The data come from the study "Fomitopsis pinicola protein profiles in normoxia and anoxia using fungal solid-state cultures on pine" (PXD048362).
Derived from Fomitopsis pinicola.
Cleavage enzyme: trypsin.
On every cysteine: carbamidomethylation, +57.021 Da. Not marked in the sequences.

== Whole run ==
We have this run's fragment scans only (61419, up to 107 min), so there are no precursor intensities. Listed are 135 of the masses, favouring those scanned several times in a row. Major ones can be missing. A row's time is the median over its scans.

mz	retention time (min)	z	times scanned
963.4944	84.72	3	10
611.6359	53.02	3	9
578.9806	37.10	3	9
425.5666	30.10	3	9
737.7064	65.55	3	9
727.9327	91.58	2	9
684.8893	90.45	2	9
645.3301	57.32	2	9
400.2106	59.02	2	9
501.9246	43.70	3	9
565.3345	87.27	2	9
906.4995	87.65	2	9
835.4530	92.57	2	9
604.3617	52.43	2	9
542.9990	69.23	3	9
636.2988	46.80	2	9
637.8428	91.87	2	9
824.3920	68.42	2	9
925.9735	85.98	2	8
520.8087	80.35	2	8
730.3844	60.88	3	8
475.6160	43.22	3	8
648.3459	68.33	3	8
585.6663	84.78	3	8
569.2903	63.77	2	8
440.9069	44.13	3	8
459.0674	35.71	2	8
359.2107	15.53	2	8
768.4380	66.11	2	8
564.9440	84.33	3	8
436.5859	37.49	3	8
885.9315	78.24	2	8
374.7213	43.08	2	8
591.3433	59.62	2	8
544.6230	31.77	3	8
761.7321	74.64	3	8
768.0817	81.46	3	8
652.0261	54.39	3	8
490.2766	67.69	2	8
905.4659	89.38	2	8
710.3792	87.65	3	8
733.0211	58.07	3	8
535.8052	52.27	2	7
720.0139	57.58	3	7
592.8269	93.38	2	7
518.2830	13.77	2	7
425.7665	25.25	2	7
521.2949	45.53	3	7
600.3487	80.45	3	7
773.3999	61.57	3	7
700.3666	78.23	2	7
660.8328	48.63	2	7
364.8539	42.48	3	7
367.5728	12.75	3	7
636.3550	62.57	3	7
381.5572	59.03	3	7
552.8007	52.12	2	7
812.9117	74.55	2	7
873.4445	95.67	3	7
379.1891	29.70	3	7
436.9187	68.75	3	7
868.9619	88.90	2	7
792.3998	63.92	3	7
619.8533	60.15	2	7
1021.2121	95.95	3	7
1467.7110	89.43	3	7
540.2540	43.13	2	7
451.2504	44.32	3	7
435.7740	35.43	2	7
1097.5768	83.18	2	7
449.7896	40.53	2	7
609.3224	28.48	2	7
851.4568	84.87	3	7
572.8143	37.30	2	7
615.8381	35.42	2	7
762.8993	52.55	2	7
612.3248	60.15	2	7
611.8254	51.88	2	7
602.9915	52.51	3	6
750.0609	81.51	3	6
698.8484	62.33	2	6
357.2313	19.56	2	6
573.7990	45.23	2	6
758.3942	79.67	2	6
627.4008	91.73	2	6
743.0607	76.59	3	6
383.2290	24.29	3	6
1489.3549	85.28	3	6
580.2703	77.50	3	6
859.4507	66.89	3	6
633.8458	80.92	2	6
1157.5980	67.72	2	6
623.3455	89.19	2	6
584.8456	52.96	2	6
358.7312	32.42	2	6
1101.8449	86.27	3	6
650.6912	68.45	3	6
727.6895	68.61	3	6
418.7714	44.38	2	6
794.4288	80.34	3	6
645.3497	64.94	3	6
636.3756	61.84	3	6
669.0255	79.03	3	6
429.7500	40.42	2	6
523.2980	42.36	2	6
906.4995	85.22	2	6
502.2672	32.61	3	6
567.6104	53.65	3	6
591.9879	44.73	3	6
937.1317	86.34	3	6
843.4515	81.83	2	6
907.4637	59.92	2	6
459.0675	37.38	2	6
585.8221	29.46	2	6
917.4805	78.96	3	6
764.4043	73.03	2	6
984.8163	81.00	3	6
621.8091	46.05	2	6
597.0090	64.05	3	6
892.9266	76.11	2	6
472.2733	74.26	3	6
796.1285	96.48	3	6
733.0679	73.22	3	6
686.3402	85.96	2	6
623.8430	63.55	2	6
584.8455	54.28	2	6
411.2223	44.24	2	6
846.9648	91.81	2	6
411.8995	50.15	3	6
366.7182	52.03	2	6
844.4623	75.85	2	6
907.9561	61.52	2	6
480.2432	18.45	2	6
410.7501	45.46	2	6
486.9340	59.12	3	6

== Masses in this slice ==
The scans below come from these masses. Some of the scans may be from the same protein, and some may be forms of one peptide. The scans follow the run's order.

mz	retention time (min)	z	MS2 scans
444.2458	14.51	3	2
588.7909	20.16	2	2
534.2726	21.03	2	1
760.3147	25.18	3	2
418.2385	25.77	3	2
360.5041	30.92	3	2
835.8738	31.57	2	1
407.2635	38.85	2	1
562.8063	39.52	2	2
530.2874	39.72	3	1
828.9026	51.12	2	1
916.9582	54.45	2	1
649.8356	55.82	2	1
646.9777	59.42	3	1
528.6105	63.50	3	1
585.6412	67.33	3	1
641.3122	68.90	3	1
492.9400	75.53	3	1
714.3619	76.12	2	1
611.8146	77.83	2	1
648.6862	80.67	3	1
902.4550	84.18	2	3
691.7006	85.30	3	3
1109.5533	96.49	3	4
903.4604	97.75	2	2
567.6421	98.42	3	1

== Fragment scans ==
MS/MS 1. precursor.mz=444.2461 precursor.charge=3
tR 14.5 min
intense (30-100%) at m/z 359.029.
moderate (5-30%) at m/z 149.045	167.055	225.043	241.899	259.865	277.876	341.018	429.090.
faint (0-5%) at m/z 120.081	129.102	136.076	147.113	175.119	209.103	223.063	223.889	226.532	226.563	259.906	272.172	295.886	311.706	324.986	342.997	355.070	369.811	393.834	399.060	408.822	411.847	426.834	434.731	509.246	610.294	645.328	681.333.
Identified fragments: y1 (175.119), y5 (509.246), y6 (610.294), y7 (681.333), b2 (209.103), immonium Y (136.076)
Proposed peptide: AHKTVLATGGYGR (prob. 90%)
Protein: Succinate dehydrogenase [ubiquinone] flavoprotein subunit, mitochondrial (FOMPIDRAFT_1024584, S8E591, Fomitopsis schrenkii)

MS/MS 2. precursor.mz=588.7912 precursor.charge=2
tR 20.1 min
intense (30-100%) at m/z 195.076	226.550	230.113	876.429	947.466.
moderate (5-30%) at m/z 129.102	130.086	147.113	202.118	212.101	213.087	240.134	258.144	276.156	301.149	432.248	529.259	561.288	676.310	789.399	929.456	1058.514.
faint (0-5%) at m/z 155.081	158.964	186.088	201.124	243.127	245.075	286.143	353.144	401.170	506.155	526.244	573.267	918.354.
Identified fragments: y1 (147.113), y2 (276.156), y4 (432.248), y5 (561.288), y6 (676.310), y7 (789.399), y8 (876.429), y9 (947.466), b2 (230.113), b3 (301.149), y1-H2O (129.102), y1-NH3 (130.086), y2-H2O (258.144), y9-H2O (929.456), y10-H2O++ (529.259), b2-H2O (212.101), b2-NH3 (213.087), a2 (202.118), int(SL) (201.124), int(DE) (245.075), int(DEGV) (401.170)
Proposed peptide: TQASLDEGVEK (prob. 99%)
Protein: Succinate dehydrogenase [ubiquinone] flavoprotein subunit, mitochondrial (FOMPIDRAFT_1024584, S8E591, Fomitopsis schrenkii)

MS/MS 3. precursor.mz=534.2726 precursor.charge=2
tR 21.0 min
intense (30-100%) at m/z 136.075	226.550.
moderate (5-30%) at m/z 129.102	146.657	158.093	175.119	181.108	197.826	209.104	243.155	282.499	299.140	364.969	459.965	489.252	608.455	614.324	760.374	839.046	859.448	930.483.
Identified fragments: y1 (175.119), y3 (489.252), y6 (760.374), y7 (859.448), y8 (930.483), b2 (209.104), y1-NH3 (158.093), a2 (181.108)
Proposed peptide: HAVVGDQWR (prob. 99%)
Protein: Dimethylaniline monooxygenase (FOMPIDRAFT_53356, S8EFZ2, Fomitopsis schrenkii)

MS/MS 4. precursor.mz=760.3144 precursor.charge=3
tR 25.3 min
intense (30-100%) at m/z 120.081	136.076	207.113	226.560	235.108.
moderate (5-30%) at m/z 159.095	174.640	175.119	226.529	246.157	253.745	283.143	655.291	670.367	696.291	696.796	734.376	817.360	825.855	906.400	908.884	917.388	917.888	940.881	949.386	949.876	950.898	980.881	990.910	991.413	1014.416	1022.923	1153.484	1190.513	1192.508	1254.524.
Identified fragments: y1 (175.119), y2 (246.157), y7 (734.376), y9 (906.400), y11 (1153.484), y12 (1254.524), y13++ (696.291), y16++ (825.855), y18++ (949.386), y19++ (1022.923), b2 (235.108), y7-CH4SO (670.367), y18-CH4SO++ (917.388), y18-NH3++ (940.881), y19-NH3++ (1014.416), a2 (207.113), immonium F (120.081), immonium Y (136.076), y13++ iso1 (696.796), y18-CH4SO++ iso1 (917.888)
Proposed peptide: AYFSCTSAHTCSGDGNAM(+15.99)VAR (prob. 99%)
Protein: Succinate dehydrogenase [ubiquinone] flavoprotein subunit, mitochondrial (FOMPIDRAFT_1024584, S8E591, Fomitopsis schrenkii)

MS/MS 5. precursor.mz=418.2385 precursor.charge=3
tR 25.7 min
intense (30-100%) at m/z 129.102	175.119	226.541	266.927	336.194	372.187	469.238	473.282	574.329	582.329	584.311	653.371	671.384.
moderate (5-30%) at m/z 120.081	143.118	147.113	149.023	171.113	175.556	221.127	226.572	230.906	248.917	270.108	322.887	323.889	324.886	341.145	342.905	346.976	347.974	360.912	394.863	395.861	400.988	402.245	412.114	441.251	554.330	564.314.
Identified fragments: y1 (175.119), y3 (402.245), y4 (473.282), y5 (574.329), y6 (671.384), y6++ (336.194), b4 (372.187), b5 (469.238), b6 (582.329), y6-H2O (653.371), b6-H2O (564.314), a6 (554.330), int(DGP) (270.108), int(ADGP) (341.145)
Proposed peptide: KADGPLPTANIR (prob. 99%)
Protein: Succinate dehydrogenase [ubiquinone] flavoprotein subunit, mitochondrial (FOMPIDRAFT_1024584, S8E591, Fomitopsis schrenkii)

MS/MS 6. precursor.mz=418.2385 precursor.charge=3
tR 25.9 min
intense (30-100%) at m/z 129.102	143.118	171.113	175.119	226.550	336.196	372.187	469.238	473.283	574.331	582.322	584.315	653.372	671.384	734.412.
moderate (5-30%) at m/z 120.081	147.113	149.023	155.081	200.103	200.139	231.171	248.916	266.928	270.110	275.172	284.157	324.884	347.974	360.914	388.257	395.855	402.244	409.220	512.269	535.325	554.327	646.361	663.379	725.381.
The same precursor as scan 5 and at about the same time. The peaks in common include that scan's b5, b6, y1, y3, y4, y5, y6 and y6++.
Identified fragments: y1 (175.119), y3 (402.244), y4 (473.283), y5 (574.331), y6 (671.384), y6++ (336.196), b2 (200.139), b4 (372.187), b5 (469.238), b6 (582.322), y6-H2O (653.372), a6 (554.327), int(GP) (155.081), int(DGP) (270.110)
Proposed peptide: KADGPLPTANIR (prob. 99%)
Protein: Succinate dehydrogenase [ubiquinone] flavoprotein subunit, mitochondrial (FOMPIDRAFT_1024584, S8E591, Fomitopsis schrenkii)
Probably mixed in: VAQFIGAK (2+), giving y1 (147.113), b2 (171.113), y3 (275.172), y4 (388.257), y5 (535.325), y6 (663.379)

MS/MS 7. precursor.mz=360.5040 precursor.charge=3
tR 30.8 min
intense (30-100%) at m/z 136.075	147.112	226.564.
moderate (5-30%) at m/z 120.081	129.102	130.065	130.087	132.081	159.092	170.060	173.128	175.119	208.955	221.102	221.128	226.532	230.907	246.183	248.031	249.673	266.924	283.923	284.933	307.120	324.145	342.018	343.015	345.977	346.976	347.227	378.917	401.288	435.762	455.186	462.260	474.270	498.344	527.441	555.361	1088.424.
Identified fragments: y1 (147.112), y2 (246.183), y3 (347.227), y4 (462.260), b2 (324.145), b3 (455.186), y1-H2O (129.102), y1-NH3 (130.087), immonium Y (136.075), immonium W (159.092)
Proposed peptide: WHMYDTVK (prob. 99%)
Protein: Succinate dehydrogenase [ubiquinone] flavoprotein subunit, mitochondrial (FOMPIDRAFT_1024584, S8E591, Fomitopsis schrenkii)

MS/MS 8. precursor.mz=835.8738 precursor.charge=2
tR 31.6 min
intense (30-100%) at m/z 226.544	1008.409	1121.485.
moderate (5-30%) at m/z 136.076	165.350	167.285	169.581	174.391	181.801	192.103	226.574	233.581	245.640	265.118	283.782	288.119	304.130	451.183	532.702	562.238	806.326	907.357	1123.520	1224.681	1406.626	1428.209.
Identified fragments: y5 (562.238), y7 (806.326), y8 (907.357), y9 (1008.409), y10 (1121.485), y13 (1406.626), b2 (265.118), b4 (451.183), b3-H2O (304.130), int(TGE) (288.119), immonium Y (136.076)
Proposed peptide: YTGEVLTTDENGEDK (prob. 99%)
Protein: Succinate dehydrogenase [ubiquinone] flavoprotein subunit, mitochondrial (FOMPIDRAFT_1024584, S8E591, Fomitopsis schrenkii)

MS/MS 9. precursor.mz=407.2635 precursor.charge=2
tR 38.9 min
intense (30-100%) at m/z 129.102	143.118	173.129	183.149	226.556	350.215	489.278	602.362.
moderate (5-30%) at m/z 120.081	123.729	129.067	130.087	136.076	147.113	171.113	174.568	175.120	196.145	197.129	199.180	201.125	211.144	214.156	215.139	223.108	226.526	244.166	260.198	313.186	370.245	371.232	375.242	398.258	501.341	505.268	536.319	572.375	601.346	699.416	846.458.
Identified fragments: y1 (147.113), y2 (260.198), y4 (501.341), y5 (572.375), b3 (313.186), y1-H2O (129.102), y1-NH3 (130.087), y3-H2O (370.245), y3-NH3 (371.232), b5-H2O (536.319), a2 (214.156), precursor-H2O++ (398.258)
Proposed peptide: QLALQIK (prob. 70%); another sequence or form (prob. 30%)
Protein: Dimethylaniline monooxygenase (FOMPIDRAFT_53356, S8EFZ2, Fomitopsis schrenkii), if the peptide is right

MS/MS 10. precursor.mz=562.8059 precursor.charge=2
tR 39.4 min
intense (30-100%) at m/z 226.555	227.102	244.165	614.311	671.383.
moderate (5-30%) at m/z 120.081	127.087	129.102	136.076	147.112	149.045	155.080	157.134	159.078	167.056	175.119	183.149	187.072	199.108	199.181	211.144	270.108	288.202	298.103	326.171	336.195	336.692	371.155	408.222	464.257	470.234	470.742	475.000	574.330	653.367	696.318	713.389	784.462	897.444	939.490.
Against scan 5, this peptide measures about 128.10 Da lighter. Shared peaks include that scan's y1, y5, y6 and y6++.
Identified fragments: y1 (175.119), y2 (288.202), y5 (574.330), y6 (671.383), y6++ (336.195), y7 (784.462), b2 (187.072), y6-H2O (653.367), a2 (159.078), int(DGP) (270.108)
Proposed peptide: ADGPLPTANIR (prob. 99%)
Protein: Succinate dehydrogenase [ubiquinone] flavoprotein subunit, mitochondrial (FOMPIDRAFT_1024584, S8E591, Fomitopsis schrenkii)

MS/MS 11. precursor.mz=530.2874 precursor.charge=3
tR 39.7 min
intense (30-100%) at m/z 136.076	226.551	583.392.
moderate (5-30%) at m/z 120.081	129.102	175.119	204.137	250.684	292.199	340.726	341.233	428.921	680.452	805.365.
Identified fragments: y1 (175.119), y5 (583.392), y5++ (292.199), y6 (680.452), y6++ (340.726), immonium Y (136.076)
Proposed peptide: IYHSYASSPPLVVR (prob. 60%); another sequence or form (prob. 40%)
Protein: Type 2A phosphatase activator TIP41 (FOMPIDRAFT_1024528, S8FKG7, Fomitopsis schrenkii), if the peptide is right

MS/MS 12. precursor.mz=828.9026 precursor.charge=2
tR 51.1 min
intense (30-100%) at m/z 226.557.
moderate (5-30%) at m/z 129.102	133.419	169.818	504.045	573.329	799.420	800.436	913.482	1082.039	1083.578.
Identified fragments: y5 (573.329), y7 (799.420), y10 (1083.578), y1-H2O (129.102)
Proposed peptide: LDTEDGLNPEPSLEK (prob. 60%); another sequence or form (prob. 40%)
Protein: Dimethylaniline monooxygenase (FOMPIDRAFT_53356, S8EFZ2, Fomitopsis schrenkii), if the peptide is right

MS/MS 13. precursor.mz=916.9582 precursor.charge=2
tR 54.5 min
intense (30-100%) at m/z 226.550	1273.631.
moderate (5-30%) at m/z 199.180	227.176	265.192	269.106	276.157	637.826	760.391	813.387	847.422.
Identified fragments: y8 (760.391), y9 (847.422), y13 (1273.631), b2 (227.176), a2 (199.180)
Proposed peptide: ILSDMPSEISQQAGAGTK (prob. 60%); another sequence or form (prob. 40%)
Protein: Type 2A phosphatase activator TIP41 (FOMPIDRAFT_1024528, S8FKG7, Fomitopsis schrenkii), if the peptide is right

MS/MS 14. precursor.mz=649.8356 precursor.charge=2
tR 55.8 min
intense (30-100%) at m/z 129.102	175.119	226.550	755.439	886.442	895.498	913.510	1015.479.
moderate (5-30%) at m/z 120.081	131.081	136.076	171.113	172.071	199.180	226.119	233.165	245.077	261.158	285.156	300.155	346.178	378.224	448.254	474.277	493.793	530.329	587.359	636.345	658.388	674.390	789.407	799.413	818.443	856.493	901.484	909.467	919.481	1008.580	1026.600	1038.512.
Identified fragments: y8 (909.467), y9 (1038.512), b2 (261.158), y1-H2O (129.102), a2 (233.165), immonium F (120.081), immonium Y (136.076)
Proposed peptide: IFESYDQVGIK (prob. 60%); another sequence or form (prob. 40%)
Protein: Succinate dehydrogenase [ubiquinone] flavoprotein subunit, mitochondrial (FOMPIDRAFT_1024584, S8E591, Fomitopsis schrenkii), if the peptide is right
Probably mixed in: KM(+15.99)VVLSSGTLGTPQILER (3+), giving y1 (175.119), b4 (474.277), y4 (530.329), b5 (587.359), y5 (658.388), b6 (674.390), y6 (755.439), b8 (818.443), y7 (856.493), y8 (913.510), y9 (1026.600)

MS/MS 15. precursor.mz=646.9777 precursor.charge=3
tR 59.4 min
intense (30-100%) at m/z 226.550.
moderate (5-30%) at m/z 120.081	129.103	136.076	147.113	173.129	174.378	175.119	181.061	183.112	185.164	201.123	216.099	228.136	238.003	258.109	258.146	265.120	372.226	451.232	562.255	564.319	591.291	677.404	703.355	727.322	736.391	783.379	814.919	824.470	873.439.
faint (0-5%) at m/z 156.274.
Identified fragments: y1 (175.119), y3 (451.232), y4 (564.319), y5 (677.404), y6 (824.470), y12++ (703.355), b2 (228.136), immonium F (120.081)
Proposed peptide: LNM(+15.99)GTDGSGQHFLIFER at M+1 (prob. 90%)
Protein: Dimethylaniline monooxygenase (FOMPIDRAFT_53356, S8EFZ2, Fomitopsis schrenkii)

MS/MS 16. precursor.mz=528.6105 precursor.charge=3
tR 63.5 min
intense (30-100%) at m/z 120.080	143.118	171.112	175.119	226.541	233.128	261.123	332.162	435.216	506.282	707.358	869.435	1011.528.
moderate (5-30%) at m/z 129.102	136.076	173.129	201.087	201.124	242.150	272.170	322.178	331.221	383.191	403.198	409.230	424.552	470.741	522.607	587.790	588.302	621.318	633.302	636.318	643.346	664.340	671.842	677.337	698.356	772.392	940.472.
Identified fragments: y1 (175.119), y2 (331.221), y10++ (621.318), y11++ (671.842), y12++ (707.358), b2 (171.112), b3 (242.150), y5-NH3++ (322.178), y6-NH3 (772.392), y12-H2O++ (698.356), a2 (143.118), precursor-H2O+++ (522.607), immonium F (120.080)
Proposed peptide: GLATGFTFETLDRR (prob. 90%)
Protein: Dimethylaniline monooxygenase (FOMPIDRAFT_53356, S8EFZ2, Fomitopsis schrenkii)

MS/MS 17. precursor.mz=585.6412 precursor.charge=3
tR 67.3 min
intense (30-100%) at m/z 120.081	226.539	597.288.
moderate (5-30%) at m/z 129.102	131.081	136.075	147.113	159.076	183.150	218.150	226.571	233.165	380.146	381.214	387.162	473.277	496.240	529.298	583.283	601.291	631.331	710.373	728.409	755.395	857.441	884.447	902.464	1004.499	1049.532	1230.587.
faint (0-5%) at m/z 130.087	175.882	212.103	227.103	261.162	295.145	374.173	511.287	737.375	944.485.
Identified fragments: y1 (147.113), y2 (218.150), y6 (728.409), y8 (944.485), b3 (387.162), b5 (601.291), y1-H2O (129.102), y1-NH3 (130.087), b5-H2O (583.283)
Proposed peptide: RDDLTPLTDPNWIAK (prob. 99%)
Protein: Type 2A phosphatase activator TIP41 (FOMPIDRAFT_1024528, S8FKG7, Fomitopsis schrenkii)

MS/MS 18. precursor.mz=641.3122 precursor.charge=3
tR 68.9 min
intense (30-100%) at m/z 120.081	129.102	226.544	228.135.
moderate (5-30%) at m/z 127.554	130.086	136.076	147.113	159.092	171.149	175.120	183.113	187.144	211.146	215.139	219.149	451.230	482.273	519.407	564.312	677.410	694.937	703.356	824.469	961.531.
Identified fragments: y1 (175.120), y3 (451.230), y4 (564.312), y5 (677.410), y6 (824.469), y7 (961.531), y12++ (703.356), b2 (228.135), immonium F (120.081)
Proposed peptide: LNMGTDGSGQHFLIFER (prob. 99%)
Protein: Dimethylaniline monooxygenase (FOMPIDRAFT_53356, S8EFZ2, Fomitopsis schrenkii)

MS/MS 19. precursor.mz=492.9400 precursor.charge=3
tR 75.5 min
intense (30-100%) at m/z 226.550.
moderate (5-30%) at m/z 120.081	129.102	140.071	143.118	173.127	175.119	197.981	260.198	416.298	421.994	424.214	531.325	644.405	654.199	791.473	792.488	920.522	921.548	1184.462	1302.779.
Identified fragments: y1 (175.119), y3 (416.298), y4 (531.325), y5 (644.405), y6 (791.473), y7 (920.522), immonium F (120.081)
Proposed peptide: AGLDSIEFLDKIR (prob. 99%)
Protein: Succinate dehydrogenase [ubiquinone] flavoprotein subunit, mitochondrial (FOMPIDRAFT_1024584, S8E591, Fomitopsis schrenkii)

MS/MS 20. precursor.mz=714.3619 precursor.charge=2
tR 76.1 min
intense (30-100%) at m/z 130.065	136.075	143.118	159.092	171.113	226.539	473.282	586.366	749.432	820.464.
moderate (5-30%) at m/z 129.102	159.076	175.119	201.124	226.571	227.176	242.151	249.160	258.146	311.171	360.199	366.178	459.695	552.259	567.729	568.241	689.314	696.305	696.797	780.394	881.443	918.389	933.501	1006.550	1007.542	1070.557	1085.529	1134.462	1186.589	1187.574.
Relative to scan 16, this peptide measures about 156.10 Da lighter. Shared peaks include that scan's b2, b3 and y1.
Identified fragments: y1 (175.119), y6 (780.394), y7 (881.443), y9 (1085.529), y10 (1186.589), b2 (171.113), b3 (242.151), a2 (143.118)
Proposed peptide: GLATGFTFETLDR (prob. 99%)
Protein: Dimethylaniline monooxygenase (FOMPIDRAFT_53356, S8EFZ2, Fomitopsis schrenkii)
Probably mixed in: DLHWHNDSEWAYILQGR (3+), giving y3 (360.199), b3 (366.178), y4 (473.282), b4 (552.259), y5 (586.366), b5 (689.314), y6 (749.432), y7 (820.464), b7 (918.389), y8 (1006.550), b9 (1134.462)

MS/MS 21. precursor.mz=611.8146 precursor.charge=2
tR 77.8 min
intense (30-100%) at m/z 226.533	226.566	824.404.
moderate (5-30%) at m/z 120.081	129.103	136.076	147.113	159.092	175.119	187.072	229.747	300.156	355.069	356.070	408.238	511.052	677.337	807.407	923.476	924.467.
Identified fragments: y1 (175.119), y5 (677.337), y6 (824.404), y7 (923.476), b2 (187.072), b3 (300.156), immonium F (120.081), immonium W (159.092)
Proposed peptide: DALVFTWNTR (prob. 99%)
Protein: Dimethylaniline monooxygenase (FOMPIDRAFT_53356, S8EFZ2, Fomitopsis schrenkii)

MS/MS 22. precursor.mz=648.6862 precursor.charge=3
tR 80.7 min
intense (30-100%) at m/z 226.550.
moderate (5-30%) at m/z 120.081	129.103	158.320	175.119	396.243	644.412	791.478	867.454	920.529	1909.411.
Compared with scan 19, the neutral mass is about 467.24 Da heavier. The peaks in common include that scan's y1, y5, y6 and y7.
Identified fragments: y1 (175.119), y5 (644.412), y6 (791.478), y6++ (396.243), y7 (920.529), y15++ (867.454), immonium F (120.081)
Proposed peptide: IPQEAGLDSIEFLDKIR (prob. 90%)
Protein: Succinate dehydrogenase [ubiquinone] flavoprotein subunit, mitochondrial (FOMPIDRAFT_1024584, S8E591, Fomitopsis schrenkii)

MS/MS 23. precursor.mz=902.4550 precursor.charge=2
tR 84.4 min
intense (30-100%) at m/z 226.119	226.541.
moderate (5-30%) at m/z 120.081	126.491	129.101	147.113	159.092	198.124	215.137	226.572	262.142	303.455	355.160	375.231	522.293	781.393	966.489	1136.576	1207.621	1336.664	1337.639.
Identified fragments: y1 (147.113), y2 (262.142), y4 (522.293), y10 (1136.576), y11 (1207.621), y12 (1336.664), y14++ (781.393), y1-H2O (129.101), a2 (215.137), int(PQE) (355.160), immonium F (120.081)
Proposed peptide: EIPQEAGLDSIEFLDK (prob. 99%)
Protein: Succinate dehydrogenase [ubiquinone] flavoprotein subunit, mitochondrial (FOMPIDRAFT_1024584, S8E591, Fomitopsis schrenkii)

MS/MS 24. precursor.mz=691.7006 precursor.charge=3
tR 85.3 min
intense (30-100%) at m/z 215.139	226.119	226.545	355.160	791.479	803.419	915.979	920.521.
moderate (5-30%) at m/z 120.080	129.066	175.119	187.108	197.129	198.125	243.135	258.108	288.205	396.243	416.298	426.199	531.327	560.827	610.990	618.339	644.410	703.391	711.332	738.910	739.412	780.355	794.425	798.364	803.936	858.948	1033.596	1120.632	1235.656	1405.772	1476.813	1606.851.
Compared with scan 22, the neutral mass is about 129.04 Da heavier. Shared peaks include that scan's y1, y5, y6, y6++ and y7.
Identified fragments: y1 (175.119), y2 (288.205), y3 (416.298), y4 (531.327), y5 (644.410), y6 (791.479), y6++ (396.243), y7 (920.521), y8 (1033.596), y9 (1120.632), y9++ (560.827), y10 (1235.656), y10++ (618.339), y12 (1405.772), y12++ (703.391), y13 (1476.813), y13++ (738.910), y14++ (803.419), y16++ (915.979), y16+++ (610.990), b2 (243.135), y14-H2O++ (794.425), y15-NH3++ (858.948), a2 (215.139), int(AG) (129.066), int(PQ-CO) (198.125), int(PQ) (226.119), int(QE) (258.108), int(PQE) (355.160), int(PQEA) (426.199), immonium F (120.080), y13++ iso1 (739.412)
Proposed peptide: EIPQEAGLDSIEFLDKIR (prob. 99%)
Protein: Succinate dehydrogenase [ubiquinone] flavoprotein subunit, mitochondrial (FOMPIDRAFT_1024584, S8E591, Fomitopsis schrenkii)

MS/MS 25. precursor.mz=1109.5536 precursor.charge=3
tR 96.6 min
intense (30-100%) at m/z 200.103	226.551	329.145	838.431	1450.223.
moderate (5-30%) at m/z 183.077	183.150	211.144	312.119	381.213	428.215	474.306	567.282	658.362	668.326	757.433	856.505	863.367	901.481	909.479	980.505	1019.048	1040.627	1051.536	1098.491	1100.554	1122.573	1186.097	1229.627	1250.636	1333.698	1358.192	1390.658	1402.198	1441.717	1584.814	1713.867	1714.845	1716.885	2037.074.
Identified fragments: y8 (658.362), y9 (757.433), y10 (856.505), y12 (1040.627), y16 (1584.814), y17 (1713.867), y20 (2037.074), y20++ (1019.048), y23++ (1186.097), y24++ (1229.627), y26++ (1358.192), y28++ (1450.223), b2 (200.103), b3 (329.145), b4 (428.215), y28-NH3++ (1441.717), b2-NH3 (183.077), b3-NH3 (312.119), b26-NH3++ (1390.658), int(PL-CO) (183.150), int(PL) (211.144)
Proposed peptide: AQEVPSWASGNYPLIEHEYDAIVVGAGGAGLR (prob. 90%)
Protein: Succinate dehydrogenase [ubiquinone] flavoprotein subunit, mitochondrial (FOMPIDRAFT_1024584, S8E591, Fomitopsis schrenkii)

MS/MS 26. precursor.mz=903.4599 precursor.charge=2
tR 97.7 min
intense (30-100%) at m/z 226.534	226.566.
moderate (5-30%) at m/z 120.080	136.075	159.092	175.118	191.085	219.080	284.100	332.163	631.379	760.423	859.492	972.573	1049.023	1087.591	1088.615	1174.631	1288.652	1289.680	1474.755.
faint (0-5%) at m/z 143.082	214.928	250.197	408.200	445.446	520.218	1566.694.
Identified fragments: y1 (175.118), y5 (631.379), y6 (760.423), y7 (859.492), y8 (972.573), y9 (1087.591), y10 (1174.631), y12 (1474.755), b2 (219.080), b3 (332.163), a2 (191.085), immonium W (159.092)
Proposed peptide: SMIWNSDLVETLELR (prob. 99%)
Protein: Succinate dehydrogenase [ubiquinone] flavoprotein subunit, mitochondrial (FOMPIDRAFT_1024584, S8E591, Fomitopsis schrenkii)

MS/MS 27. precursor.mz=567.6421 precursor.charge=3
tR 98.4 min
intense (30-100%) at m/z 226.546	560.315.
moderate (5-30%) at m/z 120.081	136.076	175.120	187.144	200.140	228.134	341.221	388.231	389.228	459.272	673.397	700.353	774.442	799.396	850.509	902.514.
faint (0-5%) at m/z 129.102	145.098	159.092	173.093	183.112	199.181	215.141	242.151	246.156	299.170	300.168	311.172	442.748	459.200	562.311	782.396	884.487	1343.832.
Identified fragments: y1 (175.120), y2 (246.156), y4 (388.231), y5 (459.272), y6 (560.315), y7 (673.397), y8 (774.442), y9 (902.514), b2 (228.134), b3 (341.221), b6 (700.353), y3-NH3 (300.168), y9-H2O (884.487), y9-H2O++ (442.748), b7-NH3 (782.396), a2 (200.140), int(TA-CO) (145.098), int(TA) (173.093), int(TI-CO) (187.144), int(TI) (215.141), int(LQ) (242.151), int(AVQ) (299.170), int(QCAV) (459.200)
Proposed peptide: NLLQCAVQTITAAAAR (prob. 99%)
Protein: Succinate dehydrogenase [ubiquinone] flavoprotein subunit, mitochondrial (FOMPIDRAFT_1024584, S8E591, Fomitopsis schrenkii)

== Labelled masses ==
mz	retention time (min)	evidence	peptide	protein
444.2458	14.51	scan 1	AHKTVLATGGYGR	Succinate dehydrogenase [ubiquinone] flavoprotein subunit, mitochondrial (S8E591)
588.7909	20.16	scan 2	TQASLDEGVEK	Succinate dehydrogenase [ubiquinone] flavoprotein subunit, mitochondrial (S8E591)
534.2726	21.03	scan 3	HAVVGDQWR	Dimethylaniline monooxygenase (S8EFZ2)
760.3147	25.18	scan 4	AYFSCTSAHTCSGDGNAM(+15.99)VAR	Succinate dehydrogenase [ubiquinone] flavoprotein subunit, mitochondrial (S8E591)
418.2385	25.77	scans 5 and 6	KADGPLPTANIR	Succinate dehydrogenase [ubiquinone] flavoprotein subunit, mitochondrial (S8E591)
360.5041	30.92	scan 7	WHMYDTVK	Succinate dehydrogenase [ubiquinone] flavoprotein subunit, mitochondrial (S8E591)
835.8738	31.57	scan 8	YTGEVLTTDENGEDK	Succinate dehydrogenase [ubiquinone] flavoprotein subunit, mitochondrial (S8E591)
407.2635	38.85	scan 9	QLALQIK (uncertain)	Dimethylaniline monooxygenase (S8EFZ2), if the peptide is right
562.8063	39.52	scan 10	ADGPLPTANIR	Succinate dehydrogenase [ubiquinone] flavoprotein subunit, mitochondrial (S8E591)
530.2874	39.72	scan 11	IYHSYASSPPLVVR (uncertain)	Type 2A phosphatase activator TIP41 (S8FKG7), if the peptide is right
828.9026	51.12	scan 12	LDTEDGLNPEPSLEK (uncertain)	Dimethylaniline monooxygenase (S8EFZ2), if the peptide is right
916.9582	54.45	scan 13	ILSDMPSEISQQAGAGTK (uncertain)	Type 2A phosphatase activator TIP41 (S8FKG7), if the peptide is right
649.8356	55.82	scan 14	IFESYDQVGIK (uncertain)	Succinate dehydrogenase [ubiquinone] flavoprotein subunit, mitochondrial (S8E591), if the peptide is right
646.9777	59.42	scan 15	LNM(+15.99)GTDGSGQHFLIFER at M+1	Dimethylaniline monooxygenase (S8EFZ2)
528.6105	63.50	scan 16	GLATGFTFETLDRR	Dimethylaniline monooxygenase (S8EFZ2)
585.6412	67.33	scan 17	RDDLTPLTDPNWIAK	Type 2A phosphatase activator TIP41 (S8FKG7)
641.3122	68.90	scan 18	LNMGTDGSGQHFLIFER	Dimethylaniline monooxygenase (S8EFZ2)
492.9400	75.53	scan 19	AGLDSIEFLDKIR	Succinate dehydrogenase [ubiquinone] flavoprotein subunit, mitochondrial (S8E591)
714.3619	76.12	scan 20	GLATGFTFETLDR	Dimethylaniline monooxygenase (S8EFZ2)
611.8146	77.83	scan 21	DALVFTWNTR	Dimethylaniline monooxygenase (S8EFZ2)
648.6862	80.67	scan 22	IPQEAGLDSIEFLDKIR	Succinate dehydrogenase [ubiquinone] flavoprotein subunit, mitochondrial (S8E591)
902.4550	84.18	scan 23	EIPQEAGLDSIEFLDK	Succinate dehydrogenase [ubiquinone] flavoprotein subunit, mitochondrial (S8E591)
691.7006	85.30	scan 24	EIPQEAGLDSIEFLDKIR	Succinate dehydrogenase [ubiquinone] flavoprotein subunit, mitochondrial (S8E591)
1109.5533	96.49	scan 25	AQEVPSWASGNYPLIEHEYDAIVVGAGGAGLR	Succinate dehydrogenase [ubiquinone] flavoprotein subunit, mitochondrial (S8E591)
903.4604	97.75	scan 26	SMIWNSDLVETLELR	Succinate dehydrogenase [ubiquinone] flavoprotein subunit, mitochondrial (S8E591)
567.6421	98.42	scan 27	NLLQCAVQTITAAAAR	Succinate dehydrogenase [ubiquinone] flavoprotein subunit, mitochondrial (S8E591)

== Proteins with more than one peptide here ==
- Scans 1, 2, 4, 5, 6, 7, 8, 10, 19, 22, 23, 24, 25, 26 and 27: 14 peptides of Succinate dehydrogenase [ubiquinone] flavoprotein subunit, mitochondrial (FOMPIDRAFT_1024584, S8E591, Fomitopsis schrenkii). These scans cover residues 34-65, 111-118, 239-272, 407-421, 474-503, 519-529 and 546-576 of its 639 residues. Scan 14 may belong here too.
- Scans 3, 15, 16, 18, 20 and 21: 5 peptides of Dimethylaniline monooxygenase (FOMPIDRAFT_53356, S8EFZ2, Fomitopsis schrenkii). These scans cover residues 39-48, 89-102, 194-202 and 429-445 of its 575 residues. Scans 9 and 12 may belong here too.